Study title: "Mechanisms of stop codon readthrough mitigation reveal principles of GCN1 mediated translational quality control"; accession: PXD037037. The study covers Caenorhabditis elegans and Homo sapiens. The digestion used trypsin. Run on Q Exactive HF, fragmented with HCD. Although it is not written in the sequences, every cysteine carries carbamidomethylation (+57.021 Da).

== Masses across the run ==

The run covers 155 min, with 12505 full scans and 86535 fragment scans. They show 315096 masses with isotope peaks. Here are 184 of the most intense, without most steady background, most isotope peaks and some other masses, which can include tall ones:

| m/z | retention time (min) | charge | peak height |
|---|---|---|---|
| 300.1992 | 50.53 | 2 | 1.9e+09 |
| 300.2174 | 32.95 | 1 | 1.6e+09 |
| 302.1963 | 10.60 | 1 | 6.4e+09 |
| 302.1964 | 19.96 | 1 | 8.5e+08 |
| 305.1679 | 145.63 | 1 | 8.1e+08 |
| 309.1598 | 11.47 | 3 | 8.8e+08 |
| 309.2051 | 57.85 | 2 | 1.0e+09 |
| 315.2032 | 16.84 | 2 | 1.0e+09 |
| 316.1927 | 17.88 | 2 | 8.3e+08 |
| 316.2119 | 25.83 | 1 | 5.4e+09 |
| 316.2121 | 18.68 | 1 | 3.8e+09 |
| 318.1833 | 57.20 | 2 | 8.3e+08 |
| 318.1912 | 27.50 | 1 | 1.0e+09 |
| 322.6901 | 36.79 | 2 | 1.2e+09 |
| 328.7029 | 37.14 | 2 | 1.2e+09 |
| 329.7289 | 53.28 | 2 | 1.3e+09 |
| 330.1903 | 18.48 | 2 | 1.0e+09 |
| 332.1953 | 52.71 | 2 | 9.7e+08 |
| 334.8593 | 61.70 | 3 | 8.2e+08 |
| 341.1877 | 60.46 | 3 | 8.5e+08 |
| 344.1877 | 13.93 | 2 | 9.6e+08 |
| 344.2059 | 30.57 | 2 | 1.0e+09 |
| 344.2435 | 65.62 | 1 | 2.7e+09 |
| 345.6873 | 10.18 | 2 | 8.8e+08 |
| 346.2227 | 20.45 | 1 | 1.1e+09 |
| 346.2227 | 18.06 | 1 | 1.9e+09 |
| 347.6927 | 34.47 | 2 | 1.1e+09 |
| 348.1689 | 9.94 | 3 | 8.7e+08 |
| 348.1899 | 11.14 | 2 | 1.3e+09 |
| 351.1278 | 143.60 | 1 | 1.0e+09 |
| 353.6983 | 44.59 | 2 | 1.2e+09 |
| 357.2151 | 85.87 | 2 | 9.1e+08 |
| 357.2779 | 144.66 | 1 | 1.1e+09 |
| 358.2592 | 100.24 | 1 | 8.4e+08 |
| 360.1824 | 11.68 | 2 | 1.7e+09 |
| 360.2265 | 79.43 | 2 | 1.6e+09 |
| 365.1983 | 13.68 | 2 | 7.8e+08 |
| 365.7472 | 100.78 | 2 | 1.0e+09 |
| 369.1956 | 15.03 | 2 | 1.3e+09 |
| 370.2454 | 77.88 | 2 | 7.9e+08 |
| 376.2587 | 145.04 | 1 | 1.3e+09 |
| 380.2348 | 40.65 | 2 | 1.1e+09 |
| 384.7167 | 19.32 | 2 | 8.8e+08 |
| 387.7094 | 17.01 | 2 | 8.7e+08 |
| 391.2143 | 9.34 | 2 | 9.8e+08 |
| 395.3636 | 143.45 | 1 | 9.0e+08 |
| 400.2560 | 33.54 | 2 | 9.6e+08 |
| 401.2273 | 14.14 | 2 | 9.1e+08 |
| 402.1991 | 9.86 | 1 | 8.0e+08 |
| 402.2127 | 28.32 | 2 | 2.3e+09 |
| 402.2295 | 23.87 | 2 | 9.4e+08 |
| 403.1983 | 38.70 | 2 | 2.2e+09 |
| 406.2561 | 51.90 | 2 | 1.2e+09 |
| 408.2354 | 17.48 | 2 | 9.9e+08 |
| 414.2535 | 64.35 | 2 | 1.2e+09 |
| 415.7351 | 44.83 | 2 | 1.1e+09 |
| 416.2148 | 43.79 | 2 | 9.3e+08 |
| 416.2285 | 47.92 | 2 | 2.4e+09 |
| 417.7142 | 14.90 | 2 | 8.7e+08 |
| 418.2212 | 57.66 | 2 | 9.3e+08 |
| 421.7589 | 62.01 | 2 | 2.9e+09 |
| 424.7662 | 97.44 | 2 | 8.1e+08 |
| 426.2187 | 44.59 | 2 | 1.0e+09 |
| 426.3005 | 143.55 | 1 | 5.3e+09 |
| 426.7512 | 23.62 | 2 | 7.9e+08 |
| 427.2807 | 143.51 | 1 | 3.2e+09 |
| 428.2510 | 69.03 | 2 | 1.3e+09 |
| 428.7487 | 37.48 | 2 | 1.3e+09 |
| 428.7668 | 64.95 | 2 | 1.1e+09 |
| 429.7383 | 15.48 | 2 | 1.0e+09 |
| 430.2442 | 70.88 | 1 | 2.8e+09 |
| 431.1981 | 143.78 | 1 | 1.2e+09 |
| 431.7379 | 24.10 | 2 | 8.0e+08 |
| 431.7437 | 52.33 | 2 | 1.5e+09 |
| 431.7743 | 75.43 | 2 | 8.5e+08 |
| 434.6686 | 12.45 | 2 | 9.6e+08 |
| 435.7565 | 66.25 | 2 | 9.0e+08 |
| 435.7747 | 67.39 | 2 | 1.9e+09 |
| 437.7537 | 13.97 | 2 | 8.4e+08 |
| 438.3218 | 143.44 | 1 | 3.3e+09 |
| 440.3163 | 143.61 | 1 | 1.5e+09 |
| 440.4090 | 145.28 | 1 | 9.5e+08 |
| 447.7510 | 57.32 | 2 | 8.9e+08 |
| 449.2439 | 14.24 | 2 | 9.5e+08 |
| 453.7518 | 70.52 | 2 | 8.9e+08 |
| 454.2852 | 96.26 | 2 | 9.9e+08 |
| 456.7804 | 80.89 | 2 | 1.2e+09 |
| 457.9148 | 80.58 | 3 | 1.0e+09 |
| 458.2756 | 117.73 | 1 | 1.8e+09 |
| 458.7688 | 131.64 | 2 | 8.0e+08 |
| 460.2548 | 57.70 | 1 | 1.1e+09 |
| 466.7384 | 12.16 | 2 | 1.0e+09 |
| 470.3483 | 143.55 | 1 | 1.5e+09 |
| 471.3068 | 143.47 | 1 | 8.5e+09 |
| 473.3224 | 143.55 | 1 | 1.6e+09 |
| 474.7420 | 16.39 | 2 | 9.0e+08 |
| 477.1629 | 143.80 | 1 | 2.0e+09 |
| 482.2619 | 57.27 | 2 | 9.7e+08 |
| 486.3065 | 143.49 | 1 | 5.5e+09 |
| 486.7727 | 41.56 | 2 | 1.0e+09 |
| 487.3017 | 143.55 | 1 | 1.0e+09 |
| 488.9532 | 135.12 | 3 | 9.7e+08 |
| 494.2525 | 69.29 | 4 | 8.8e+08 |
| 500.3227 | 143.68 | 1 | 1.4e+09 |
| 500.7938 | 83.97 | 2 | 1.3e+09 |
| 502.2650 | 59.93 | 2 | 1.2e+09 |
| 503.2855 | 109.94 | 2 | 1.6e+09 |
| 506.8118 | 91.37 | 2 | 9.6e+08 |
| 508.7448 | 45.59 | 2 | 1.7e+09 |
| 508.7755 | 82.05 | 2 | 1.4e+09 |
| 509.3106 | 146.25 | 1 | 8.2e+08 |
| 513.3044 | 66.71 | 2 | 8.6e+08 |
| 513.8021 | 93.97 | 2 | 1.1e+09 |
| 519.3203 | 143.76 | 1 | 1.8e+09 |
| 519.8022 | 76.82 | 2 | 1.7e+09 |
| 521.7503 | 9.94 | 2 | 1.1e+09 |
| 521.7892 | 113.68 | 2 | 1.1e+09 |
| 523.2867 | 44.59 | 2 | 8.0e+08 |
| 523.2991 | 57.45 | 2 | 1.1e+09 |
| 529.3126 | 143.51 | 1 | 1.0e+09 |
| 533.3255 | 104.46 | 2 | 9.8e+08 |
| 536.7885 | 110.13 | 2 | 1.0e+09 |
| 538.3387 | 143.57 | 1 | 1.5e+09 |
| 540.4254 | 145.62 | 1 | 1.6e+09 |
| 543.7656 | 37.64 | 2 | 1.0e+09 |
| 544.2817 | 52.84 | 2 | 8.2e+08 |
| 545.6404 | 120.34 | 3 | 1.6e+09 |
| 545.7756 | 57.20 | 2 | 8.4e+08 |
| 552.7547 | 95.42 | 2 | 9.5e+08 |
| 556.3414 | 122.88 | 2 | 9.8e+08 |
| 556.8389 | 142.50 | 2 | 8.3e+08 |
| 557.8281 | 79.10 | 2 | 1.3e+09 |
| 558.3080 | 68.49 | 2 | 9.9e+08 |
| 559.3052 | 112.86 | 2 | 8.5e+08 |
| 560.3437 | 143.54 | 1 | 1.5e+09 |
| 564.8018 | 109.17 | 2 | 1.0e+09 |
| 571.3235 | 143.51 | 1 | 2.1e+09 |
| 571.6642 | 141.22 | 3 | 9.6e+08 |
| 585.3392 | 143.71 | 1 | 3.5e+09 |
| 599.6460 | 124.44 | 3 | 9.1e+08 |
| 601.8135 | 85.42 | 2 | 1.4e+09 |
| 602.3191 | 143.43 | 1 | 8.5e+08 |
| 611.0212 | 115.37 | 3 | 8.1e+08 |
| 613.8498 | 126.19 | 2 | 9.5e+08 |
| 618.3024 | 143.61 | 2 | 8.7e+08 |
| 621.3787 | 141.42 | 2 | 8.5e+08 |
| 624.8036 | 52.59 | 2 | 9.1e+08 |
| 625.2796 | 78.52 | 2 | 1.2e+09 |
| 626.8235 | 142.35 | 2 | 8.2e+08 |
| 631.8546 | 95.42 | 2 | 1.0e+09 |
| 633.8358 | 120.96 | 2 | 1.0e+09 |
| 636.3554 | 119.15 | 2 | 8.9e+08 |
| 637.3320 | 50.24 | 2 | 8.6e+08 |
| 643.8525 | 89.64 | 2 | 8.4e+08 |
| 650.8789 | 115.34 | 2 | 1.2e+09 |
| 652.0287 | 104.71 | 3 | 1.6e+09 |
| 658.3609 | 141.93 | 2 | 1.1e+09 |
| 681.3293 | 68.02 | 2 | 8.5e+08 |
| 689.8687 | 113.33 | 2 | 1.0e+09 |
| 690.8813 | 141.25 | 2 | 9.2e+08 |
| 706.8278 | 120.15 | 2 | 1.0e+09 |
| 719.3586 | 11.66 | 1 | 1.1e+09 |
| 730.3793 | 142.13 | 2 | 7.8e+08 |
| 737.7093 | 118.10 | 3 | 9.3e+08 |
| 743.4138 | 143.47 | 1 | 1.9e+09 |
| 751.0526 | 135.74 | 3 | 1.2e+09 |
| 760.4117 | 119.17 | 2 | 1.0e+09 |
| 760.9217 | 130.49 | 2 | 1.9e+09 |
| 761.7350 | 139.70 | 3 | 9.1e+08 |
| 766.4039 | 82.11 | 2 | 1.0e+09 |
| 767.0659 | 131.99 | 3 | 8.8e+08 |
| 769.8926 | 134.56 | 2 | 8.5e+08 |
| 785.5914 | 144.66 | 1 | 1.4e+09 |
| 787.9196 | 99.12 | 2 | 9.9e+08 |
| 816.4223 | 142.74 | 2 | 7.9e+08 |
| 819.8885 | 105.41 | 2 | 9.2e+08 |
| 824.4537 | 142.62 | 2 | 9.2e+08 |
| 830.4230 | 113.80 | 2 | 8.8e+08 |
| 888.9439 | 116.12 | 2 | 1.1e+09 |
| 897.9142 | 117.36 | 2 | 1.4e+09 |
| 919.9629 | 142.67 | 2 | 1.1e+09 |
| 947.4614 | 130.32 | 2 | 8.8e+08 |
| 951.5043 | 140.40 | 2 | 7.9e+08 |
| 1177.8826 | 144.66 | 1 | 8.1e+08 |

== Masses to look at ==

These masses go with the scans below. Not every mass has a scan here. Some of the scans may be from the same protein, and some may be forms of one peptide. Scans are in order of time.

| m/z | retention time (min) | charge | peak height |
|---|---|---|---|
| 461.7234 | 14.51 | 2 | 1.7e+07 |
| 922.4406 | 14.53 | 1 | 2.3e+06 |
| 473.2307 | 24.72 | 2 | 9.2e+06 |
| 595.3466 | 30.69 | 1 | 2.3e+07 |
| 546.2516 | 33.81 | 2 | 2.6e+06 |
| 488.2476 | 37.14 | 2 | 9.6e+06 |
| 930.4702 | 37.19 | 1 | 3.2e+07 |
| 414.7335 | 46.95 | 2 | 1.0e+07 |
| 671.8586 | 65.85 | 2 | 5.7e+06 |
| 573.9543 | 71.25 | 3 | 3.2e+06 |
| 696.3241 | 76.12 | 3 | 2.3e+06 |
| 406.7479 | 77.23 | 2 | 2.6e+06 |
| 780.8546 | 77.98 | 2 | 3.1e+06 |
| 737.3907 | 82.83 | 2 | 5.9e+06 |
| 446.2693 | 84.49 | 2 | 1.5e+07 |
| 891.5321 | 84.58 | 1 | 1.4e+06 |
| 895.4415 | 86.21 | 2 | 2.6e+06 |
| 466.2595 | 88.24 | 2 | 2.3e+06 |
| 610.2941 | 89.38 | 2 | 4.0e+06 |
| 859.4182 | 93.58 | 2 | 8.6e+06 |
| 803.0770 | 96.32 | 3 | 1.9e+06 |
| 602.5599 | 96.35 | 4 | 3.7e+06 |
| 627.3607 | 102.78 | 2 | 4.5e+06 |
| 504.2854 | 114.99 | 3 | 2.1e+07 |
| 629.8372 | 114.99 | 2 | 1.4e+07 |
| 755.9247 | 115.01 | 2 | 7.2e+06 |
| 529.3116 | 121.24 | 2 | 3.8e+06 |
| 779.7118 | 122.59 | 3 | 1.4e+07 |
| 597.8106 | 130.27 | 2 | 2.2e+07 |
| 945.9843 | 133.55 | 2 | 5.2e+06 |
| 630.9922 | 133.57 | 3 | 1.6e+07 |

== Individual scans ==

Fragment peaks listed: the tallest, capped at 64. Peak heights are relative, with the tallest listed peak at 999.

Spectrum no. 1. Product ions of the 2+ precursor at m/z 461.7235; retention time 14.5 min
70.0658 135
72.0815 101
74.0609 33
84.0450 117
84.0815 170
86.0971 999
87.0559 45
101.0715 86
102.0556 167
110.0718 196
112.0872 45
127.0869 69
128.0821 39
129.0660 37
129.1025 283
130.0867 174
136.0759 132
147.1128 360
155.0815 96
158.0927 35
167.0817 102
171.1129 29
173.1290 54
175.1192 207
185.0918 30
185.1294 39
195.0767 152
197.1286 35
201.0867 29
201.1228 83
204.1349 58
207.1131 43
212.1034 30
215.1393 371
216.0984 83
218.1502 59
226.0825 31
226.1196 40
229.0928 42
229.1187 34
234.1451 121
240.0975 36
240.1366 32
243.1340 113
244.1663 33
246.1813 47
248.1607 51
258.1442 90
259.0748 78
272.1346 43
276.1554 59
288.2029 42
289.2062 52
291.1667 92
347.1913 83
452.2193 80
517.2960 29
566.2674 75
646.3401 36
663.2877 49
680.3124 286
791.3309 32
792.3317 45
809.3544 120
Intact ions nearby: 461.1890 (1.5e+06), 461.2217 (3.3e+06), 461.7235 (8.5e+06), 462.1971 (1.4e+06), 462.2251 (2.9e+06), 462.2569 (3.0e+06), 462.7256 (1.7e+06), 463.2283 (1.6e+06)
Peptide candidates:
* LENNYNR	99%
Fragment annotation:
  84.0450 E-H2O immonium
  86.0971 L/I immonium
  87.0559 N immonium
  102.0556 E immonium
  112.0872 R-NH3 immonium
  136.0759 Y immonium
  158.0927 y1-NH3
  175.1192 y1
  215.1393 a2
  243.1340 b2
  272.1346 y2-NH3
  566.2674 y4
  663.2877 y5-NH3
  680.3124 y5
  792.3317 y6-NH3
  809.3544 y6

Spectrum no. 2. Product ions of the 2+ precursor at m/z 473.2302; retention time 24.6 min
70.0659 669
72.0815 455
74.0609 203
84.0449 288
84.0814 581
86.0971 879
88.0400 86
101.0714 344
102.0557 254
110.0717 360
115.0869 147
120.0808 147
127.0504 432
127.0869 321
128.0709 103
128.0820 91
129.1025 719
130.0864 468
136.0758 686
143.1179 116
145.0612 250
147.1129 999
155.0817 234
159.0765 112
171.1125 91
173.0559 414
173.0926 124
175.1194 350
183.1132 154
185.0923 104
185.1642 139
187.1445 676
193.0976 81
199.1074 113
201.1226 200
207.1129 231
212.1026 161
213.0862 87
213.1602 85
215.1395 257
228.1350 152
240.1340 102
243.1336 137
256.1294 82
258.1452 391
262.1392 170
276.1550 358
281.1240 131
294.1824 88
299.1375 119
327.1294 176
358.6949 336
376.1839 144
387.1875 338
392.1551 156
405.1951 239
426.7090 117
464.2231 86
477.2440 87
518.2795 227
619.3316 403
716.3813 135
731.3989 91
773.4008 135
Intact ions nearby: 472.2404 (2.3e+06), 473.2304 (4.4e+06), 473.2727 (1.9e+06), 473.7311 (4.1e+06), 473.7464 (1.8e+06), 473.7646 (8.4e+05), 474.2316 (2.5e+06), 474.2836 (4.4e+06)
Peptide candidates:
* GDGPTIEEK	99%
Fragment annotation:
  70.0659 P immonium
  74.0609 T immonium
  84.0449 E-H2O immonium
  84.0814 K-NH3 immonium
  86.0971 L/I immonium
  88.0400 D immonium
  102.0557 E immonium
  129.1025 y1-H2O
  130.0864 y1-NH3
  145.0612 a2
  147.1129 y1
  173.0559 b2
  256.1294 internal-GPT
  258.1452 y2-H2O
  276.1550 y2
  327.1294 b4
  358.6949 y6++
  387.1875 y3-H2O
  405.1951 y3
  464.2231 prec-H2O++
  518.2795 y4
  619.3316 y5
  716.3813 y6
  773.4008 y7

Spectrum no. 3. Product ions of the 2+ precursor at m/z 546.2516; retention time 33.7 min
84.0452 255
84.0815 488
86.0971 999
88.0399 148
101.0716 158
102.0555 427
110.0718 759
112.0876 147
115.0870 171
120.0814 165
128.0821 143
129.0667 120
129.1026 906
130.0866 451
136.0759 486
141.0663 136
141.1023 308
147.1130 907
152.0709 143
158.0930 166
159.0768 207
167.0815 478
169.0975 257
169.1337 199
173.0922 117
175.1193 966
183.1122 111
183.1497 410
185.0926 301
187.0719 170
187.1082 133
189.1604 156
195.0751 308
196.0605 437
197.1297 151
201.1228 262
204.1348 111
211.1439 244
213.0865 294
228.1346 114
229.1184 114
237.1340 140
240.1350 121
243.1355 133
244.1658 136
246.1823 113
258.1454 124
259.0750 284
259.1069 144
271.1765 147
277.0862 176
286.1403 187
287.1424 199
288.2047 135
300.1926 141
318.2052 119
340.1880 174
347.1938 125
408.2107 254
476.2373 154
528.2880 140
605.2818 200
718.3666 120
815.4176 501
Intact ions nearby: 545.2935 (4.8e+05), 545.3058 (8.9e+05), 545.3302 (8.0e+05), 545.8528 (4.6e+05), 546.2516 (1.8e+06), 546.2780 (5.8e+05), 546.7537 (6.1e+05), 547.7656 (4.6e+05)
Peptide candidates:
* EM[Oxidation]PLEEAEK	99%
Fragment annotation:
  84.0452 E-H2O immonium
  84.0815 K-NH3 immonium
  86.0971 L/I immonium
  102.0555 a1
  129.1026 y1-H2O
  130.0866 y1-NH3
  147.1130 y1
  213.0865 b2-CH4SO
  258.1454 y2-H2O
  259.0750 b2-H2O
  277.0862 b2
  340.1880 internal-PLE
  347.1938 y3
  408.2107 y7++
  476.2373 y4
  605.2818 y5
  718.3666 y6
  815.4176 y7

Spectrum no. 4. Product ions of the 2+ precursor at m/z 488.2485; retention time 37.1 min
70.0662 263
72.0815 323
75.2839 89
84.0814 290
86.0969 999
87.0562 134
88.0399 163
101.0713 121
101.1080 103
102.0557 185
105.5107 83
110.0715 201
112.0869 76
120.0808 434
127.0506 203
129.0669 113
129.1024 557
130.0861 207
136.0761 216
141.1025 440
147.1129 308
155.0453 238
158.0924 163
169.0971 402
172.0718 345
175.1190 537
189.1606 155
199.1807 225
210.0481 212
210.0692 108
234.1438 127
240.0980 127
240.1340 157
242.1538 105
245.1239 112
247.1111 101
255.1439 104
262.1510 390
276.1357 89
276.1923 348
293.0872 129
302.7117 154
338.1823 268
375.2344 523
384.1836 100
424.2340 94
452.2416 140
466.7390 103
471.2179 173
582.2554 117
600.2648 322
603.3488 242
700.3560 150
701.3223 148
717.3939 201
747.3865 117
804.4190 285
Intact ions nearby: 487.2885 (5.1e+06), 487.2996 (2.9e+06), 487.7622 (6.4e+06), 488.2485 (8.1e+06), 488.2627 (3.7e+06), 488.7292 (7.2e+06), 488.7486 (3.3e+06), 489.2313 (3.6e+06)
Peptide candidates:
* GNSNDLLSR	99%
Fragment annotation:
  86.0969 L/I immonium
  87.0562 N immonium
  88.0399 D immonium
  112.0869 R-NH3 immonium
  155.0453 b2-NH3
  158.0924 y1-NH3
  172.0718 b2
  175.1190 y1
  245.1239 y2-NH3
  262.1510 y2
  375.2344 y3
  603.3488 y5
  700.3560 y6-NH3
  717.3939 y6
  804.4190 y7

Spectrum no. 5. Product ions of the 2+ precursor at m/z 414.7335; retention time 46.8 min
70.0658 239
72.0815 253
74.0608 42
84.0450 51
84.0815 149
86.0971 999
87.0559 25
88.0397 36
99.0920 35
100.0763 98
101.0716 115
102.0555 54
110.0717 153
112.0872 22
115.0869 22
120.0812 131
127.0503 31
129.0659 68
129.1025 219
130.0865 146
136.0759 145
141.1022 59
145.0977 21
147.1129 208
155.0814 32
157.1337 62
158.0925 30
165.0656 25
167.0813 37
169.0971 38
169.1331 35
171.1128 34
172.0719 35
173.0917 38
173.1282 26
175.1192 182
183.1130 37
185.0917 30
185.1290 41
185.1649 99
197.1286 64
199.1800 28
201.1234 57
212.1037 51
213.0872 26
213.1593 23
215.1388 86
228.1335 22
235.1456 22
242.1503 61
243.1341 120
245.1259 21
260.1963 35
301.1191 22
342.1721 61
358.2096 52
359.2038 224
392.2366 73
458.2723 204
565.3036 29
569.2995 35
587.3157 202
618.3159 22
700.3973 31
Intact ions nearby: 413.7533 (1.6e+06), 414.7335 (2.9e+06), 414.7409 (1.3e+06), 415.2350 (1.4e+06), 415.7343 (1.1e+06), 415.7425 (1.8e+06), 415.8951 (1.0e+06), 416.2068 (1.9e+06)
Peptide candidates:
* GALEVPSR	98%
Fragment annotation:
  70.0658 P immonium
  72.0815 V immonium
  84.0450 E-H2O immonium
  86.0971 L/I immonium
  101.0716 a2
  102.0555 E immonium
  112.0872 R-NH3 immonium
  129.0659 b2
  157.1337 internal-AL-CO
  158.0925 y1-NH3
  167.0813 internal-PS-H2O
  169.1331 internal-VP-CO
  175.1192 y1
  185.0917 internal-PS
  185.1290 internal-AL
  197.1286 internal-VP
  215.1388 internal-LE-CO
  242.1503 b3
  243.1341 internal-LE
  245.1259 y2-NH3
  359.2038 y3
  458.2723 y4
  569.2995 y5-H2O
  587.3157 y5
  700.3973 y6

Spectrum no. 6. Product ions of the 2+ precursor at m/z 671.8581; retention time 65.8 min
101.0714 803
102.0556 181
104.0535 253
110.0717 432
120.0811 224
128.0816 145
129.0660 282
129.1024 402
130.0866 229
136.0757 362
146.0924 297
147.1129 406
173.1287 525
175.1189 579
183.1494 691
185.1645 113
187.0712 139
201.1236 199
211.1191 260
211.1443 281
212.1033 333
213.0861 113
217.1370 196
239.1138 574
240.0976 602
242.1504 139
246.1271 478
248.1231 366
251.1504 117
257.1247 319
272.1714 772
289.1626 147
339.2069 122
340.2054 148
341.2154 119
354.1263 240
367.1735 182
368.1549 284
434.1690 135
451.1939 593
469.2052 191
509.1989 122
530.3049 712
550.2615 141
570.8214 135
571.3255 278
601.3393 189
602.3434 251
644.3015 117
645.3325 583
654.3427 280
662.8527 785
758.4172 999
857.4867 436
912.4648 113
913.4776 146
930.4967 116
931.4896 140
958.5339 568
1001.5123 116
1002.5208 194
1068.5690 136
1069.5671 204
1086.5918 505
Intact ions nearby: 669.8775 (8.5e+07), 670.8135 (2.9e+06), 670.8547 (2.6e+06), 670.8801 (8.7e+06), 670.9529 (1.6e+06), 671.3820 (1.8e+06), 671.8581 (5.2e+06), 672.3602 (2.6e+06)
Peptide candidates:
* QQQTVIDQLNR	99%
Fragment annotation:
  101.0714 a1
  173.1287 internal-TV-CO
  175.1189 y1
  201.1236 internal-TV
  239.1138 b2-H2O
  240.0976 b2-NH3
  242.1504 internal-QL
  257.1247 b2
  289.1626 y2
  367.1735 b3-H2O
  368.1549 b3-NH3
  469.2052 b4-NH3
  530.3049 y4
  645.3325 y5
  662.8527 prec-H2O++
  758.4172 y6
  857.4867 y7
  958.5339 y8
  1069.5671 y9-NH3
  1086.5918 y9

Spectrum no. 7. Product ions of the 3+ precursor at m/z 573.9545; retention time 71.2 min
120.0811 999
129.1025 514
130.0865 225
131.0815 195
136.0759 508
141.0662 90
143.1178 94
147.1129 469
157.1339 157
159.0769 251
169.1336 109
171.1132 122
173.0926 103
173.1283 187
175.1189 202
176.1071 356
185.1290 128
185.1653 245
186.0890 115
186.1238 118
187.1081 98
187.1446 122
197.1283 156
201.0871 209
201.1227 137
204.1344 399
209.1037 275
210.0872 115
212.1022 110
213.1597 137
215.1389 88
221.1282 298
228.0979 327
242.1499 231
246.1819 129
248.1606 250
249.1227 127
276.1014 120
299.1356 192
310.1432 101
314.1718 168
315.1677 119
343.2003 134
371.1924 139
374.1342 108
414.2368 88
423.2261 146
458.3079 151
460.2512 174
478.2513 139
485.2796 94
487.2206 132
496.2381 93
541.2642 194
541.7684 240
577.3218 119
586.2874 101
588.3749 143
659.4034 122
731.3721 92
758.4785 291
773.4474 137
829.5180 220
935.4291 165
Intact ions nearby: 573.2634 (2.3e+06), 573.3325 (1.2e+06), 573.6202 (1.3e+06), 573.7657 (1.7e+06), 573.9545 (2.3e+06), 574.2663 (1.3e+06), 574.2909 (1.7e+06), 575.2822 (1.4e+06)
Peptide candidates:
* FTIQM[Oxidation]HGDPVVTETK via the M+1 peak	98%
Fragment annotation:
  120.0811 F immonium
  129.1025 y1-H2O
  130.0865 y1-NH3
  147.1129 y1
  221.1282 a2
  248.1606 y2
  249.1227 b2
  343.2003 internal-TIQ
  478.2513 y4
  541.7684 y10++
  577.3218 y5
  773.4474 y7

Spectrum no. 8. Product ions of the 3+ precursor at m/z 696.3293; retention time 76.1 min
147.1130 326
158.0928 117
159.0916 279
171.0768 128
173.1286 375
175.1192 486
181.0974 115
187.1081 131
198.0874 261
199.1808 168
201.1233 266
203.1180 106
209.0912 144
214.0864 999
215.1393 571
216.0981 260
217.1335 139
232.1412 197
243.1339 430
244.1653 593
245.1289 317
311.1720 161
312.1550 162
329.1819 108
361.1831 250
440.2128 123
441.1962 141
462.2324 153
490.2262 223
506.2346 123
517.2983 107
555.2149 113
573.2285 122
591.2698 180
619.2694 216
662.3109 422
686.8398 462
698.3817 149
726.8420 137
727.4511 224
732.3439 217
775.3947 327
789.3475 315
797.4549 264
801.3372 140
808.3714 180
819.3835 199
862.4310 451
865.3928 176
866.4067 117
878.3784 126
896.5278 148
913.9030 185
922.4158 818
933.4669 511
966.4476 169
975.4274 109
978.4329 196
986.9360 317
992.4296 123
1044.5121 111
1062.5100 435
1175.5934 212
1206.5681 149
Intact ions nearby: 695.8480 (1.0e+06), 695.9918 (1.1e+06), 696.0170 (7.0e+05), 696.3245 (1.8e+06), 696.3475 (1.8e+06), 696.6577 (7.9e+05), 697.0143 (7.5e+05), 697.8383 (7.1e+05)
Peptide candidates:
* LENNYNRTDFSLEEGER via the M+1 peak	90%
Fragment annotation:
  158.0928 y1-NH3
  175.1192 y1
  181.0974 y3++
  215.1393 a2
  243.1339 b2
  329.1819 a3
  361.1831 y3
  490.2262 y4
  619.2694 y5
  726.8420 y12++
  808.3714 y13++
  819.3835 y7
  865.3928 y14++
  913.9030 y15-NH3++
  922.4158 y15++
  966.4476 y8
  986.9360 y16++

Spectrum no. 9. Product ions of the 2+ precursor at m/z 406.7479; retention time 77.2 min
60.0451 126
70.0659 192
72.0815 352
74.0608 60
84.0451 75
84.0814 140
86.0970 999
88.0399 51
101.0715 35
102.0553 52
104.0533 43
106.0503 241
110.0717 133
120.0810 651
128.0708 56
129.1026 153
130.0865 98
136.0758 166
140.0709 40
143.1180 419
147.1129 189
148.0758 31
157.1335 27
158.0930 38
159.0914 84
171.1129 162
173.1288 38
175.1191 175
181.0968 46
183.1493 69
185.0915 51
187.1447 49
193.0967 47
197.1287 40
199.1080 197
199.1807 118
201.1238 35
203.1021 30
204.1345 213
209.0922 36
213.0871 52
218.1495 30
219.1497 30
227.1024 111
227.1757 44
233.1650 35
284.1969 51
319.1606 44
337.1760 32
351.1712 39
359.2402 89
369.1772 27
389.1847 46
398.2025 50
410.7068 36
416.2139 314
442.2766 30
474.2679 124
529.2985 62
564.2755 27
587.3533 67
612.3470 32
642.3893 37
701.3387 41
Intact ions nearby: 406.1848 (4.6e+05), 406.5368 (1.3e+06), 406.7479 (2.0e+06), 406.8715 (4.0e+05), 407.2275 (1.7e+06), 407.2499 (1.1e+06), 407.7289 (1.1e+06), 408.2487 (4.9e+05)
Peptide candidates:
* GLLLPN[Deamidated]GK	99%
Fragment annotation:
  70.0659 P immonium
  84.0814 K-NH3 immonium
  86.0970 L/I immonium
  129.1026 y1-H2O
  130.0865 y1-NH3
  143.1180 a2
  147.1129 y1
  171.1129 b2
  204.1345 y2
  284.1969 b3
  319.1606 y3
  398.2025 y4-H2O
  416.2139 y4
  529.2985 y5

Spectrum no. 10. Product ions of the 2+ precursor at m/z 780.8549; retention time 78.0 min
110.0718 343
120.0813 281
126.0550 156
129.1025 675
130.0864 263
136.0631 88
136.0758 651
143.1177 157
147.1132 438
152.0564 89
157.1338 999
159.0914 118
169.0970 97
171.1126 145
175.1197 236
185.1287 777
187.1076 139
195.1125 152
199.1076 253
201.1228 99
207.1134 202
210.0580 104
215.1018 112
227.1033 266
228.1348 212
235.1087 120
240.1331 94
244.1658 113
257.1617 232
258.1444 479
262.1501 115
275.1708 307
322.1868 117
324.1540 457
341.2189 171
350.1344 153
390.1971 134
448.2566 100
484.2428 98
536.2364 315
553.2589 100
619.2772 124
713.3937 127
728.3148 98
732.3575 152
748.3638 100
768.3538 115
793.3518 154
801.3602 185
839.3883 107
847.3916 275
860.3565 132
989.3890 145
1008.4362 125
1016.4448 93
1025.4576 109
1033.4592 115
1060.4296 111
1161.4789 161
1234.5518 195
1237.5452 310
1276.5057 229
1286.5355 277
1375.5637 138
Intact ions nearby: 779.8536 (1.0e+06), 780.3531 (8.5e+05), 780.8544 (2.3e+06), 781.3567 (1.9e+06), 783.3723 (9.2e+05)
Peptide candidates:
* PPEPDWASQYDQK	99%
Fragment annotation:
  129.1025 y1-H2O
  130.0864 y1-NH3
  136.0758 Y immonium
  147.1132 y1
  159.0914 W immonium
  195.1125 b2
  257.1617 y2-H2O
  258.1444 y2-NH3
  275.1708 y2
  324.1540 b3
  390.1971 y3
  536.2364 b5
  553.2589 y4
  619.2772 y10++
  768.3538 y6
  793.3518 b7
  839.3883 y7
  1008.4362 b9
  1025.4576 y8
  1237.5452 y10
  1286.5355 b11

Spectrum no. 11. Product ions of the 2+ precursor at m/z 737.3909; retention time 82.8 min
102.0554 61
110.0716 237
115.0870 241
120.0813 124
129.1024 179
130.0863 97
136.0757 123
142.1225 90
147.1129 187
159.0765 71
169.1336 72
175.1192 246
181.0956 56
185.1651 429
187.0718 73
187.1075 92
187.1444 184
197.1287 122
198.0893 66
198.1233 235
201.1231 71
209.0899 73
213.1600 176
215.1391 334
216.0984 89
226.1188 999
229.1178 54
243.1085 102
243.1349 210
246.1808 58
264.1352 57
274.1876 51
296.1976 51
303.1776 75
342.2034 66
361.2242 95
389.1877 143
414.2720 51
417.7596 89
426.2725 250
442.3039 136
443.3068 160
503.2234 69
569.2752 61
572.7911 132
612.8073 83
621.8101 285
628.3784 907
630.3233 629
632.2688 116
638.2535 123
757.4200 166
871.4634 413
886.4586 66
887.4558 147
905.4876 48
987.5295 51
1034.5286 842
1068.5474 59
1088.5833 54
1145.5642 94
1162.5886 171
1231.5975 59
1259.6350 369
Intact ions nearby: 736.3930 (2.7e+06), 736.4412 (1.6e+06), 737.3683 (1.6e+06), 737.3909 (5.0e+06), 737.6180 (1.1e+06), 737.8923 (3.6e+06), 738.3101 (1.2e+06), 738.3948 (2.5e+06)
Peptide candidates:
* LTPQYNEPGLSVR	99%
Fragment annotation:
  102.0554 E immonium
  136.0757 Y immonium
  175.1192 y1
  187.1075 internal-SV
  187.1444 a2
  197.1287 b2-H2O
  198.1233 internal-PQ-CO
  201.1231 internal-LS
  215.1391 b2
  226.1188 internal-PQ
  274.1876 y2
  503.2234 internal-PQYN
  572.7911 y10-H2O++
  621.8101 y11-NH3++
  628.3784 y6
  630.3233 y11++
  632.2688 internal-PQYNE
  757.4200 y7
  871.4634 y8
  1034.5286 y9
  1145.5642 y10-NH3
  1162.5886 y10
  1259.6350 y11

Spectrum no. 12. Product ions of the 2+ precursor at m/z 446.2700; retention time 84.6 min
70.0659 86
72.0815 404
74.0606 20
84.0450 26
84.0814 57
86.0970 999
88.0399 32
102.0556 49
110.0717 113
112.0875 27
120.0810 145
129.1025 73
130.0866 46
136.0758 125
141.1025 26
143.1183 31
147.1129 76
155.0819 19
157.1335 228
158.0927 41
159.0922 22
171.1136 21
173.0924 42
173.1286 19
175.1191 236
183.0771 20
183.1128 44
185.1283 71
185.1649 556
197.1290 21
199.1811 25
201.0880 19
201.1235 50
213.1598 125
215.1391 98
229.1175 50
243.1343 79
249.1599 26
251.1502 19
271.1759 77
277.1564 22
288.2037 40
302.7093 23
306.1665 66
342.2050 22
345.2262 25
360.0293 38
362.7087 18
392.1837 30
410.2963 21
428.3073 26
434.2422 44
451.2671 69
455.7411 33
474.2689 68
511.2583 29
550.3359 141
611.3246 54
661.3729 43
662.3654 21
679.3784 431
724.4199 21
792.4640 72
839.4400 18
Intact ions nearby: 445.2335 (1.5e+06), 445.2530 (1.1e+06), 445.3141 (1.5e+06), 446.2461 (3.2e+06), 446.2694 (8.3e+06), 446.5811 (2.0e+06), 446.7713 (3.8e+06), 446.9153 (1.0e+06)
Peptide candidates:
* VIEVYLR	99%
Fragment annotation:
  72.0815 V immonium
  84.0450 E-H2O immonium
  86.0970 L/I immonium
  102.0556 E immonium
  112.0875 R-NH3 immonium
  136.0758 Y immonium
  158.0927 y1-NH3
  175.1191 y1
  185.1649 a2
  201.1235 internal-EV-CO
  213.1598 b2
  215.1391 internal-IE-CO
  229.1175 internal-EV
  243.1343 internal-IE
  249.1599 internal-YL-CO
  271.1759 y2-NH3
  277.1564 internal-YL
  288.2037 y2
  342.2050 b3
  392.1837 internal-EVY
  434.2422 y3-NH3
  451.2671 y3
  550.3359 y4
  661.3729 y5-H2O
  679.3784 y5
  792.4640 y6

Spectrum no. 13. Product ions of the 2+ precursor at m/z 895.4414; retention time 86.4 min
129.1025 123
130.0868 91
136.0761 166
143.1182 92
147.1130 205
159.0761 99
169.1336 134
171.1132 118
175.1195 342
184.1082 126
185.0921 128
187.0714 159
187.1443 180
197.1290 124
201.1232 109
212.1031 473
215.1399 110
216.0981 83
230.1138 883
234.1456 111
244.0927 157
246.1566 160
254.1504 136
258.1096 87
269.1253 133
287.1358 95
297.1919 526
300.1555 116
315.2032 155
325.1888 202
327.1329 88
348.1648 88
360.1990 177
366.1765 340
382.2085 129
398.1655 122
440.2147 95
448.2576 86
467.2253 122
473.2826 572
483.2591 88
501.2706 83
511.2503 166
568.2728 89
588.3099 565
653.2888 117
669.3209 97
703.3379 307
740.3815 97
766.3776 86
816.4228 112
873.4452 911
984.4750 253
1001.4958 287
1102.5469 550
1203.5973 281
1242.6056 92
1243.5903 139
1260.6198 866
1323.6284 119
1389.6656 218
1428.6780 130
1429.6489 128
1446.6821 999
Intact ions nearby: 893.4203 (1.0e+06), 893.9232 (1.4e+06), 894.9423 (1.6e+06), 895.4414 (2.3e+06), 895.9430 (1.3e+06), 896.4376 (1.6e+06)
Peptide candidates:
* DIHTGEILSQSDLM[Oxidation]SK	90%
Fragment annotation:
  129.1025 y1-H2O
  130.0868 y1-NH3
  147.1130 y1
  201.1232 a2
  234.1456 y2
  348.1648 b3-H2O
  366.1765 b3
  467.2253 b4
  653.2888 b6
  766.3776 b7
  1323.6284 y12

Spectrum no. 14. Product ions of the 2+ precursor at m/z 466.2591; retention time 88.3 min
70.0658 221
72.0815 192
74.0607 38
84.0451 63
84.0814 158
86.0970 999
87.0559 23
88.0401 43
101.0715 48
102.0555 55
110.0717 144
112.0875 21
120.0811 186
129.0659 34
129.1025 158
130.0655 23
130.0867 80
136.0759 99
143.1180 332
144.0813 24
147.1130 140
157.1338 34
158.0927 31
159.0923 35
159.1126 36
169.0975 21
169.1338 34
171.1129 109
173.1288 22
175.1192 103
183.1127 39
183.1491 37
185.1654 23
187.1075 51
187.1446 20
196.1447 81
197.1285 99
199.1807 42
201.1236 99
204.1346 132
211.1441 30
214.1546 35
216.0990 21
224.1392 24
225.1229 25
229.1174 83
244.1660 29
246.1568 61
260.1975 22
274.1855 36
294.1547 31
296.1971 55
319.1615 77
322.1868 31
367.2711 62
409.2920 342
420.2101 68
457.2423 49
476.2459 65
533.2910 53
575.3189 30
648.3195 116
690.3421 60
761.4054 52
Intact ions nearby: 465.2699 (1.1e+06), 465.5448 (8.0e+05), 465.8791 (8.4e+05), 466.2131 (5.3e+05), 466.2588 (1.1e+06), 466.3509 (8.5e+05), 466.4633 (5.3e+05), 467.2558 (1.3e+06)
Peptide candidates:
* GLIDLTN[Deamidated]GK	99%
Fragment annotation:
  74.0607 T immonium
  84.0814 K-NH3 immonium
  86.0970 L/I immonium
  88.0401 D immonium
  129.1025 y1-H2O
  130.0867 y1-NH3
  143.1180 a2
  147.1130 y1
  171.1129 b2
  187.1075 y2-NH3
  204.1346 y2
  319.1615 y3
  420.2101 y4
  533.2910 y5
  648.3195 y6
  761.4054 y7

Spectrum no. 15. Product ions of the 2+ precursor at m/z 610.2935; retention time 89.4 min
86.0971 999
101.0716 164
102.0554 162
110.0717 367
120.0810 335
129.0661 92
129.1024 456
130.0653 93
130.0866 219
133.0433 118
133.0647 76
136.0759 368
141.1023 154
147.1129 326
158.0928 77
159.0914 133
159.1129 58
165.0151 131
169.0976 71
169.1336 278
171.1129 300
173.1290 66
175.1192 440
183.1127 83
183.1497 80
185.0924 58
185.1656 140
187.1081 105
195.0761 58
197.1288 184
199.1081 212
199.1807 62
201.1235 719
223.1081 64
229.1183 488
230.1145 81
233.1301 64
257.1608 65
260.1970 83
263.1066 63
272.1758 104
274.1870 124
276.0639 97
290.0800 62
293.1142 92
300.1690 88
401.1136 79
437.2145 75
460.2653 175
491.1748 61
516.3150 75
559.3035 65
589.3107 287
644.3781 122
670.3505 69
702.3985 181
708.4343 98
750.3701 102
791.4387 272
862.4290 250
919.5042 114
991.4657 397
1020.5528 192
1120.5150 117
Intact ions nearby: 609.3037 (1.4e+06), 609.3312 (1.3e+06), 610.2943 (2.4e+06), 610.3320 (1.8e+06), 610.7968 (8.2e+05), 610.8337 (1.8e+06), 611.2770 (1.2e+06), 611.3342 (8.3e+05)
Peptide candidates:
* VEECIEWVR	99%
Fragment annotation:
  86.0971 L/I immonium
  102.0554 E immonium
  133.0433 C(cam) immonium
  158.0928 y1-NH3
  159.0914 W immonium
  175.1192 y1
  201.1235 a2
  229.1183 b2
  257.1608 y2-NH3
  274.1870 y2
  460.2653 y3
  589.3107 y4
  702.3985 y5
  862.4290 y6
  991.4657 y7
  1120.5150 y8

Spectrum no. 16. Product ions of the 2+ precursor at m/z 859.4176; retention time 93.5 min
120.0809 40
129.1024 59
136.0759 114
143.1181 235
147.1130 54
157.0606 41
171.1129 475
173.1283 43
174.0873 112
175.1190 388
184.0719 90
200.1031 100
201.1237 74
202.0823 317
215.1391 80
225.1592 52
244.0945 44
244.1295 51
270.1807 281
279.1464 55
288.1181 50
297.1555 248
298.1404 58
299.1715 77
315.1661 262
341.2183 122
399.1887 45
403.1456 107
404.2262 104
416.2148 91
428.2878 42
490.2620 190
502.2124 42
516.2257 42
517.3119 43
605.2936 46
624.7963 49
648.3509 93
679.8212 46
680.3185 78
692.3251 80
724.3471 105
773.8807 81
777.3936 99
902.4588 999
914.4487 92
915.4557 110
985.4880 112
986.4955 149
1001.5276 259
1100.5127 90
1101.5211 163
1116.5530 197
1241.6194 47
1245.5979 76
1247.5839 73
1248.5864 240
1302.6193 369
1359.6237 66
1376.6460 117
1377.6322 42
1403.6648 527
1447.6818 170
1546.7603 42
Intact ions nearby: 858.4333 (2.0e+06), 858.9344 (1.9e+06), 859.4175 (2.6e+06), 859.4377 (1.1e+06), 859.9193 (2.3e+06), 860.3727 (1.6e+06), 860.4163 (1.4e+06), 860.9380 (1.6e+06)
Peptide candidates:
* NSITGEDVPLSDTVDR	99%
Fragment annotation:
  173.1283 internal-SI-CO
  174.0873 a2
  175.1190 y1
  184.0719 b2-H2O
  201.1237 internal-SI
  202.0823 b2
  215.1391 internal-IT
  288.1181 internal-TGE
  297.1555 b3-H2O
  298.1404 b3-NH3
  315.1661 b3
  399.1887 b4-NH3
  403.1456 internal-TGED
  416.2148 b4
  490.2620 y4
  605.2936 y5
  692.3251 y6
  902.4588 y8
  1001.5276 y9
  1116.5530 y10
  1245.5979 y11
  1302.6193 y12
  1403.6648 y13

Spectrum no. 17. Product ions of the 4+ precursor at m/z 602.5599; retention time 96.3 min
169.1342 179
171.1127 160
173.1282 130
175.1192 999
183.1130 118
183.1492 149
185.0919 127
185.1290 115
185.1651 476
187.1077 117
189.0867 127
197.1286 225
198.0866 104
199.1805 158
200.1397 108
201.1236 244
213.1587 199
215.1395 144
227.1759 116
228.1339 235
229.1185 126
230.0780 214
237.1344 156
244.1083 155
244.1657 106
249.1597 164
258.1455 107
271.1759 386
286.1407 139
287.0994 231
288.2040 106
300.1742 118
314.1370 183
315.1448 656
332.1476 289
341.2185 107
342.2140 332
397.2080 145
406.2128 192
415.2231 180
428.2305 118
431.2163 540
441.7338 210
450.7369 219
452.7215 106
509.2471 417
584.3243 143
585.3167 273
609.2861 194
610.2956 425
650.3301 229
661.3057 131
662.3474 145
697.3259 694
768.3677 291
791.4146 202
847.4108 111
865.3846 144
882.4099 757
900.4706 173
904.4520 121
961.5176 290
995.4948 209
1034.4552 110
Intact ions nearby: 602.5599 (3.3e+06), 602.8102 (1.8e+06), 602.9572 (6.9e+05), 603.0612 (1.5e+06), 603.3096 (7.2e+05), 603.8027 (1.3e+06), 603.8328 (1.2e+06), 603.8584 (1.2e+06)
Peptide candidates:
* GHHVPVTTALNDGLINASTGNYR	99%
Fragment annotation:
  169.1342 internal-VP-CO
  171.1127 internal-GL
  173.1282 internal-VT-CO
  175.1192 y1
  183.1130 internal-VT-H2O
  185.1290 internal-AL
  189.0867 internal-ST
  197.1286 internal-VP
  199.1805 internal-LI-CO
  200.1397 internal-LN-CO
  201.1236 internal-VT
  227.1759 internal-LI
  228.1339 internal-LN
  230.0780 internal-ND
  237.1344 internal-HV
  286.1407 internal-DGL
  287.0994 internal-NDG
  314.1370 b3-H2O
  332.1476 b3
  341.2185 internal-LIN
  406.2128 b8-H2O++
  415.2231 b8++
  431.2163 b4
  441.7338 b9-H2O++
  450.7369 b9++
  509.2471 y4
  610.2956 y5
  650.3301 b13++
  697.3259 y6
  768.3677 y7
  865.3846 y8-NH3
  882.4099 y8
  900.4706 b9
  995.4948 y9

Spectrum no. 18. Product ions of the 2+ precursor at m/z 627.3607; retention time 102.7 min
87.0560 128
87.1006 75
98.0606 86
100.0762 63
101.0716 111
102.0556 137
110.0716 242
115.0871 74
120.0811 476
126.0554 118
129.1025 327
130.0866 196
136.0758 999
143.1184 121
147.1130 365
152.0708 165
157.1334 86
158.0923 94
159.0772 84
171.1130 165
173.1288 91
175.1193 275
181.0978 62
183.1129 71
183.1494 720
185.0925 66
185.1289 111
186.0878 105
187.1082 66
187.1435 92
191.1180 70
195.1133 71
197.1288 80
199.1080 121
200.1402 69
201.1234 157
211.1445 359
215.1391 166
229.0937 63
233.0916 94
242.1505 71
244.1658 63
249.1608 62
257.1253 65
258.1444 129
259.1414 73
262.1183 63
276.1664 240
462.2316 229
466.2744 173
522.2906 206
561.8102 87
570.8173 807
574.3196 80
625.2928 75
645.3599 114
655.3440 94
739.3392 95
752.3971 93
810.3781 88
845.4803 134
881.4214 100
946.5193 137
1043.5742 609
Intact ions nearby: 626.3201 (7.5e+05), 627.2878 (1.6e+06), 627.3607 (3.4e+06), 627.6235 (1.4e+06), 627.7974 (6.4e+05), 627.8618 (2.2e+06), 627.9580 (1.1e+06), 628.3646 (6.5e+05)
Peptide candidates:
* LPPTSLANALEK	99%
Fragment annotation:
  87.0560 N immonium
  102.0556 E immonium
  129.1025 y1-H2O
  130.0866 y1-NH3
  147.1130 y1
  183.1494 a2
  211.1445 b2
  257.1253 internal-ANA
  258.1444 y2-H2O
  522.2906 y10++
  561.8102 y11-H2O++
  570.8173 y11++
  574.3196 y5
  645.3599 y6
  845.4803 y8
  946.5193 y9
  1043.5742 y10

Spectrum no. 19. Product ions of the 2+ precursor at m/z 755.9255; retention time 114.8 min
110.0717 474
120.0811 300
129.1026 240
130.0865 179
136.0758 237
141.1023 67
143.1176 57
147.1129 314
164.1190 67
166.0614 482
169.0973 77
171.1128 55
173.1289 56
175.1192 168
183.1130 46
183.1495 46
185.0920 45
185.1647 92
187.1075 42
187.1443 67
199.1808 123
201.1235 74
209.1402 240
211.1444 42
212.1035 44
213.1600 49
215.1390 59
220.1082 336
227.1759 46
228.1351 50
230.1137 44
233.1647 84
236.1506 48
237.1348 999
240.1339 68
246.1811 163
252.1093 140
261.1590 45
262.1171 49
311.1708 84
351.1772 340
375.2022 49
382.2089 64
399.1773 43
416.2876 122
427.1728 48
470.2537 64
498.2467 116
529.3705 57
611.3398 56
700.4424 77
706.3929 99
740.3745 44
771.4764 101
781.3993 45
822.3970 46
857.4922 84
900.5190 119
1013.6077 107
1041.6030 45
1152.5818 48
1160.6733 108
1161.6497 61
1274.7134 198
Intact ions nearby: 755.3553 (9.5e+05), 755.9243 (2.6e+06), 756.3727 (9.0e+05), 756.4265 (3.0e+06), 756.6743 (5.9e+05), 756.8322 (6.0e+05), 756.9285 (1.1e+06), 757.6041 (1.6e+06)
Peptide candidates:
* VHNFLEAGNLGLVK	99%
Fragment annotation:
  110.0717 H immonium
  120.0811 F immonium
  129.1026 y1-H2O
  130.0865 y1-NH3
  143.1176 internal-LG-CO
  147.1129 y1
  171.1128 internal-LG
  185.1647 internal-LV-CO
  209.1402 a2
  213.1600 internal-LV
  228.1351 internal-NL
  233.1647 internal-FL-CO
  237.1348 b2
  246.1811 y2
  252.1093 internal-HN
  261.1590 internal-FL
  262.1171 internal-NF
  351.1772 b3
  375.2022 internal-NFL
  399.1773 internal-HNF
  416.2876 y4
  470.2537 a4
  498.2467 b4
  529.3705 y5
  611.3398 b5
  700.4424 y7
  706.3929 y13++
  740.3745 b6
  771.4764 y8
  900.5190 y9
  1013.6077 y10
  1152.5818 b11
  1160.6733 y11
  1274.7134 y12

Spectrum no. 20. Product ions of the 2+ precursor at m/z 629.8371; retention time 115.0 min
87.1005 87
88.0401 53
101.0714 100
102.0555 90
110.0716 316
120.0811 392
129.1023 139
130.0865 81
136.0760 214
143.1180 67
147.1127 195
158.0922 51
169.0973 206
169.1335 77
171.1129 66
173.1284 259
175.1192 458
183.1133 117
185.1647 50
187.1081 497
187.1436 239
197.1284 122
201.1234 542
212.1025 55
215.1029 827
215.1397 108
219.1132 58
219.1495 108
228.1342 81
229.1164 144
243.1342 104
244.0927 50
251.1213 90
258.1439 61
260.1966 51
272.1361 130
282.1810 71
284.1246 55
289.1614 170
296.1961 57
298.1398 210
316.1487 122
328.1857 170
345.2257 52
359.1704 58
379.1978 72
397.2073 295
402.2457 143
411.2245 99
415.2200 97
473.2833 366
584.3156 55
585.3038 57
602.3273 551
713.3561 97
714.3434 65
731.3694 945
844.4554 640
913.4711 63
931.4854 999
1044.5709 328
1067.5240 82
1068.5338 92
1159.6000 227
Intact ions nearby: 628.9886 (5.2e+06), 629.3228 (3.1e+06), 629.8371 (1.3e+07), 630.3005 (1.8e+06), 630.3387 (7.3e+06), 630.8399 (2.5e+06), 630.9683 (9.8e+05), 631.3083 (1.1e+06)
Peptide candidates:
* VDLSLEEALNR	99%
Fragment annotation:
  88.0401 D immonium
  102.0555 E immonium
  158.0922 y1-NH3
  173.1284 internal-LS-CO
  175.1192 y1
  183.1133 internal-LS-H2O
  187.1081 a2
  201.1234 internal-LS
  215.1029 b2
  215.1397 internal-LE-CO
  228.1342 internal-LN
  229.1164 internal-DL
  243.1342 internal-LE
  272.1361 y2-NH3
  289.1614 y2
  298.1398 internal-DLS-H2O
  316.1487 internal-DLS
  328.1857 b3
  397.2073 b4-H2O
  402.2457 y3
  415.2200 b4
  473.2833 y4
  584.3156 y5-H2O
  585.3038 y5-NH3
  602.3273 y5
  713.3561 y6-H2O
  714.3434 y6-NH3
  731.3694 y6
  844.4554 y7
  913.4711 y8-H2O
  931.4854 y8
  1044.5709 y9
  1067.5240 b10-NH3
  1068.5338 b10-NH3 13C
  1159.6000 y10

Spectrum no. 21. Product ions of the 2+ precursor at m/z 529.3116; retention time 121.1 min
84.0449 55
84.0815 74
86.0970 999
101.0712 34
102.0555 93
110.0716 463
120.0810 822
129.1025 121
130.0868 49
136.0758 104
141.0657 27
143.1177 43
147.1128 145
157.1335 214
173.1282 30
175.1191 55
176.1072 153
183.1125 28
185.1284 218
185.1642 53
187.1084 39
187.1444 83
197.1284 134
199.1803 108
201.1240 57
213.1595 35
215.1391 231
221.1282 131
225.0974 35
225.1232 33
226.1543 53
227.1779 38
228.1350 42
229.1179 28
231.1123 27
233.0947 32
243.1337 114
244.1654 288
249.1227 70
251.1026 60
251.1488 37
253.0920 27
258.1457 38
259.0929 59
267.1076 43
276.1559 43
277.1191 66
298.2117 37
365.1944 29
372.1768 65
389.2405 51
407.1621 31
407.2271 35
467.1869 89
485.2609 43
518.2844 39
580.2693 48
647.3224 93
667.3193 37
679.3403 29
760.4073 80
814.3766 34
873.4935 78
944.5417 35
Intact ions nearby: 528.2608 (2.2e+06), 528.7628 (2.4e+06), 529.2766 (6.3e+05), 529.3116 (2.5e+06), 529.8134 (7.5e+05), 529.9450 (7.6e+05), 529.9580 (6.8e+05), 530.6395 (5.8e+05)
Peptide candidates:
* LALIEELEK	99%
Fragment annotation:
  84.0449 E-H2O immonium
  84.0815 K-NH3 immonium
  86.0970 L/I immonium
  102.0555 E immonium
  129.1025 y1-H2O
  130.0868 y1-NH3
  147.1128 y1
  157.1335 a2
  185.1284 b2
  258.1457 y2-H2O
  276.1559 y2
  298.2117 b3
  372.1768 internal-IEE
  389.2405 y3
  485.2609 internal-LIEE
  518.2844 y4
  647.3224 y5
  760.4073 y6
  873.4935 y7
  944.5417 y8

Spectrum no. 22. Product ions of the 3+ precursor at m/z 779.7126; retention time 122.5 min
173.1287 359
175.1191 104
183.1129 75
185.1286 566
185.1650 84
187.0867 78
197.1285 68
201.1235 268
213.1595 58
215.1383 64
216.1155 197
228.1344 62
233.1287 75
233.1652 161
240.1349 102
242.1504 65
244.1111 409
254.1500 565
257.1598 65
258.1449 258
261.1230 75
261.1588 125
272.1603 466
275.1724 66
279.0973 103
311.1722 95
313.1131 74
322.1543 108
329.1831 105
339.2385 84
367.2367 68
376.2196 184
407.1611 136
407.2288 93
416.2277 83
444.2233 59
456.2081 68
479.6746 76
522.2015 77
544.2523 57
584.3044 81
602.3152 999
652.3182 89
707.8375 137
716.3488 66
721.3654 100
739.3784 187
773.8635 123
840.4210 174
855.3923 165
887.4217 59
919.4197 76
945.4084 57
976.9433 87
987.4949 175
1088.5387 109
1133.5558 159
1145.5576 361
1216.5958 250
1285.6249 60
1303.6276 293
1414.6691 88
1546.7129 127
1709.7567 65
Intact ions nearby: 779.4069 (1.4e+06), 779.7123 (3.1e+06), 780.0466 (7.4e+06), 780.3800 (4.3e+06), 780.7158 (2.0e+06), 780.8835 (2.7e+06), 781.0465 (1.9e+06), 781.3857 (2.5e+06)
Peptide candidates:
* ALSLGWYDQSAGTFTHPETQK	99%
Fragment annotation:
  173.1287 internal-LS-CO
  183.1129 internal-LS-H2O
  185.1286 b2
  201.1235 internal-LS
  254.1500 b3-H2O
  257.1598 y2-H2O
  258.1449 y2-NH3
  272.1603 b3
  275.1724 y2
  279.0973 internal-YD
  367.2367 b4-H2O
  376.2196 y3
  444.2233 internal-SLGW
  456.2081 internal-PETQ
  522.2015 internal-GWYD
  584.3044 y5-H2O
  602.3152 y5
  652.3182 y12++
  707.8375 y13-NH3++
  716.3488 y13++
  721.3654 y6-H2O
  739.3784 y6
  773.8635 y14++
  840.4210 y7
  855.3923 y15++
  976.9433 y17++
  987.4949 y8
  1088.5387 y9
  1145.5576 y10
  1216.5958 y11
  1285.6249 y12-H2O
  1303.6276 y12
  1414.6691 y13-NH3
  1546.7129 y14

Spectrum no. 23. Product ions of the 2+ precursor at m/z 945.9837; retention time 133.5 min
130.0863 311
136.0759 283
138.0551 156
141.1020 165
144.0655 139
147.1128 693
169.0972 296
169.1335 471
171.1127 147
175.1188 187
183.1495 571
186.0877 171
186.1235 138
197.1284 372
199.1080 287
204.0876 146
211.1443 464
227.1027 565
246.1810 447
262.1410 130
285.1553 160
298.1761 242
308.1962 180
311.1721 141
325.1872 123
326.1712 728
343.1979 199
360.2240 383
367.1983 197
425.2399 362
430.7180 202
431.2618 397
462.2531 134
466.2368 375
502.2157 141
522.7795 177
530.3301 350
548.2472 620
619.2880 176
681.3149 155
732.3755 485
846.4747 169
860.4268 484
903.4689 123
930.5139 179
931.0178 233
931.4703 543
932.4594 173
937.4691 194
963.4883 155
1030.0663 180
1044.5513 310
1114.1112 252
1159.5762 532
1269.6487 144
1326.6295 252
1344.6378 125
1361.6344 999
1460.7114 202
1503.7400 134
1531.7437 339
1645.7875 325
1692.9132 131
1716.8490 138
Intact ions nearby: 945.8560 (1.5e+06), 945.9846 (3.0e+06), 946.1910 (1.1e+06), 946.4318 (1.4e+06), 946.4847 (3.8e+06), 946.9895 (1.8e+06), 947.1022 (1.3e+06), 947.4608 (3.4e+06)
Peptide candidates:
* RFEDALQALDSDVANVK	99%
Fragment annotation:
  130.0863 y1-NH3
  147.1128 y1
  171.1127 internal-VA
  186.0877 internal-AN
  246.1810 y2
  285.1553 internal-VAN
  343.1979 y3-NH3
  360.2240 y3
  431.2618 y4
  466.2368 b8++
  522.7795 b9++
  530.3301 y5
  548.2472 b4
  619.2880 b5
  681.3149 b12++
  732.3755 b6
  860.4268 b7
  903.4689 a8
  931.4703 b8
  937.4691 prec-NH3++
  1044.5513 b9
  1159.5762 b10
  1361.6344 b12
  1460.7114 b13
  1503.7400 a14
  1531.7437 b14
  1645.7875 b15
  1716.8490 y16-H2O

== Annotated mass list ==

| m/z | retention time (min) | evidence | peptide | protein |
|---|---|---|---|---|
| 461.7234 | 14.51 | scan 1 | LENNYNR | VAB-10A protein (G5EEC3) |
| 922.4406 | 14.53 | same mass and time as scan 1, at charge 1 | LENNYNR | VAB-10A protein (G5EEC3) |
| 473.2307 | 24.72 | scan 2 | GDGPTIEEK | VAB-10A protein (G5EEC3) |
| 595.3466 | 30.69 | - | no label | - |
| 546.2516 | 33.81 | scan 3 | EM[Oxidation]PLEEAEK | VAB-10A protein (G5EEC3) |
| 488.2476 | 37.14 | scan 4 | GNSNDLLSR | VAB-10A protein (G5EEC3) |
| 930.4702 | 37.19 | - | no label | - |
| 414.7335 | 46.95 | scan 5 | GALEVPSR | VAB-10A protein (G5EEC3) |
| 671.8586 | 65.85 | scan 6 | QQQTVIDQLNR | VAB-10A protein (G5EEC3) |
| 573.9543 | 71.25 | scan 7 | FTIQM[Oxidation]HGDPVVTETK via the M+1 peak | VAB-10A protein (G5EEC3) |
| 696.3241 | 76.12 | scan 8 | LENNYNRTDFSLEEGER via the M+1 peak | VAB-10A protein (G5EEC3) |
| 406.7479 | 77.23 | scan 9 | GLLLPN[Deamidated]GK | VAB-10A protein (G5EEC3) |
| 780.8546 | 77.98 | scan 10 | PPEPDWASQYDQK | VAB-10A protein (G5EEC3) |
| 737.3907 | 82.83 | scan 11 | LTPQYNEPGLSVR | VAB-10A protein (G5EEC3) |
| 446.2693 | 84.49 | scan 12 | VIEVYLR | VAB-10A protein (G5EEC3) |
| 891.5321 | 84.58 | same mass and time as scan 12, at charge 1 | VIEVYLR | VAB-10A protein (G5EEC3) |
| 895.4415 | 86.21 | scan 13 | DIHTGEILSQSDLM[Oxidation]SK | VAB-10A protein (G5EEC3) |
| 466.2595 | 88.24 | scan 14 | GLIDLTN[Deamidated]GK | VAB-10A protein (G5EEC3) |
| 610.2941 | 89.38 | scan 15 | VEECIEWVR | VAB-10A protein (G5EEC3) |
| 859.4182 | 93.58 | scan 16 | NSITGEDVPLSDTVDR | VAB-10A protein (G5EEC3) |
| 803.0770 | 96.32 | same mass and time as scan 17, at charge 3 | GHHVPVTTALNDGLINASTGNYR | VAB-10A protein (G5EEC3) |
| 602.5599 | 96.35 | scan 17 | GHHVPVTTALNDGLINASTGNYR | VAB-10A protein (G5EEC3) |
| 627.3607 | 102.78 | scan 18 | LPPTSLANALEK | VAB-10A protein (G5EEC3) |
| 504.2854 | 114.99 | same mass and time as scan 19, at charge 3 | VHNFLEAGNLGLVK | VAB-10A protein (G5EEC3) |
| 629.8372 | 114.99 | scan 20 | VDLSLEEALNR | VAB-10A protein (G5EEC3) |
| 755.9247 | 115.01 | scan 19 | VHNFLEAGNLGLVK | VAB-10A protein (G5EEC3) |
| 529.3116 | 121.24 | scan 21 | LALIEELEK | a variant or close relative of VAB-10A protein (G5EEC3) |
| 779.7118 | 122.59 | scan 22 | ALSLGWYDQSAGTFTHPETQK | VAB-10A protein (G5EEC3) |
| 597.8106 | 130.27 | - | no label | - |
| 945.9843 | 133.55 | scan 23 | RFEDALQALDSDVANVK | VAB-10A protein (G5EEC3) |
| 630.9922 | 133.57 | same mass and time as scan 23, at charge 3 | RFEDALQALDSDVANVK | VAB-10A protein (G5EEC3) |

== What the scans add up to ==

- Scans 1, 2, 3, 4, 5, 6, 7, 8, 9, 10, 11, 12, 13, 14, 15, 16, 17, 18, 19, 20, 21, 22 and 23: 23 peptides of VAB-10A protein (G5EEC3) or of its close relatives.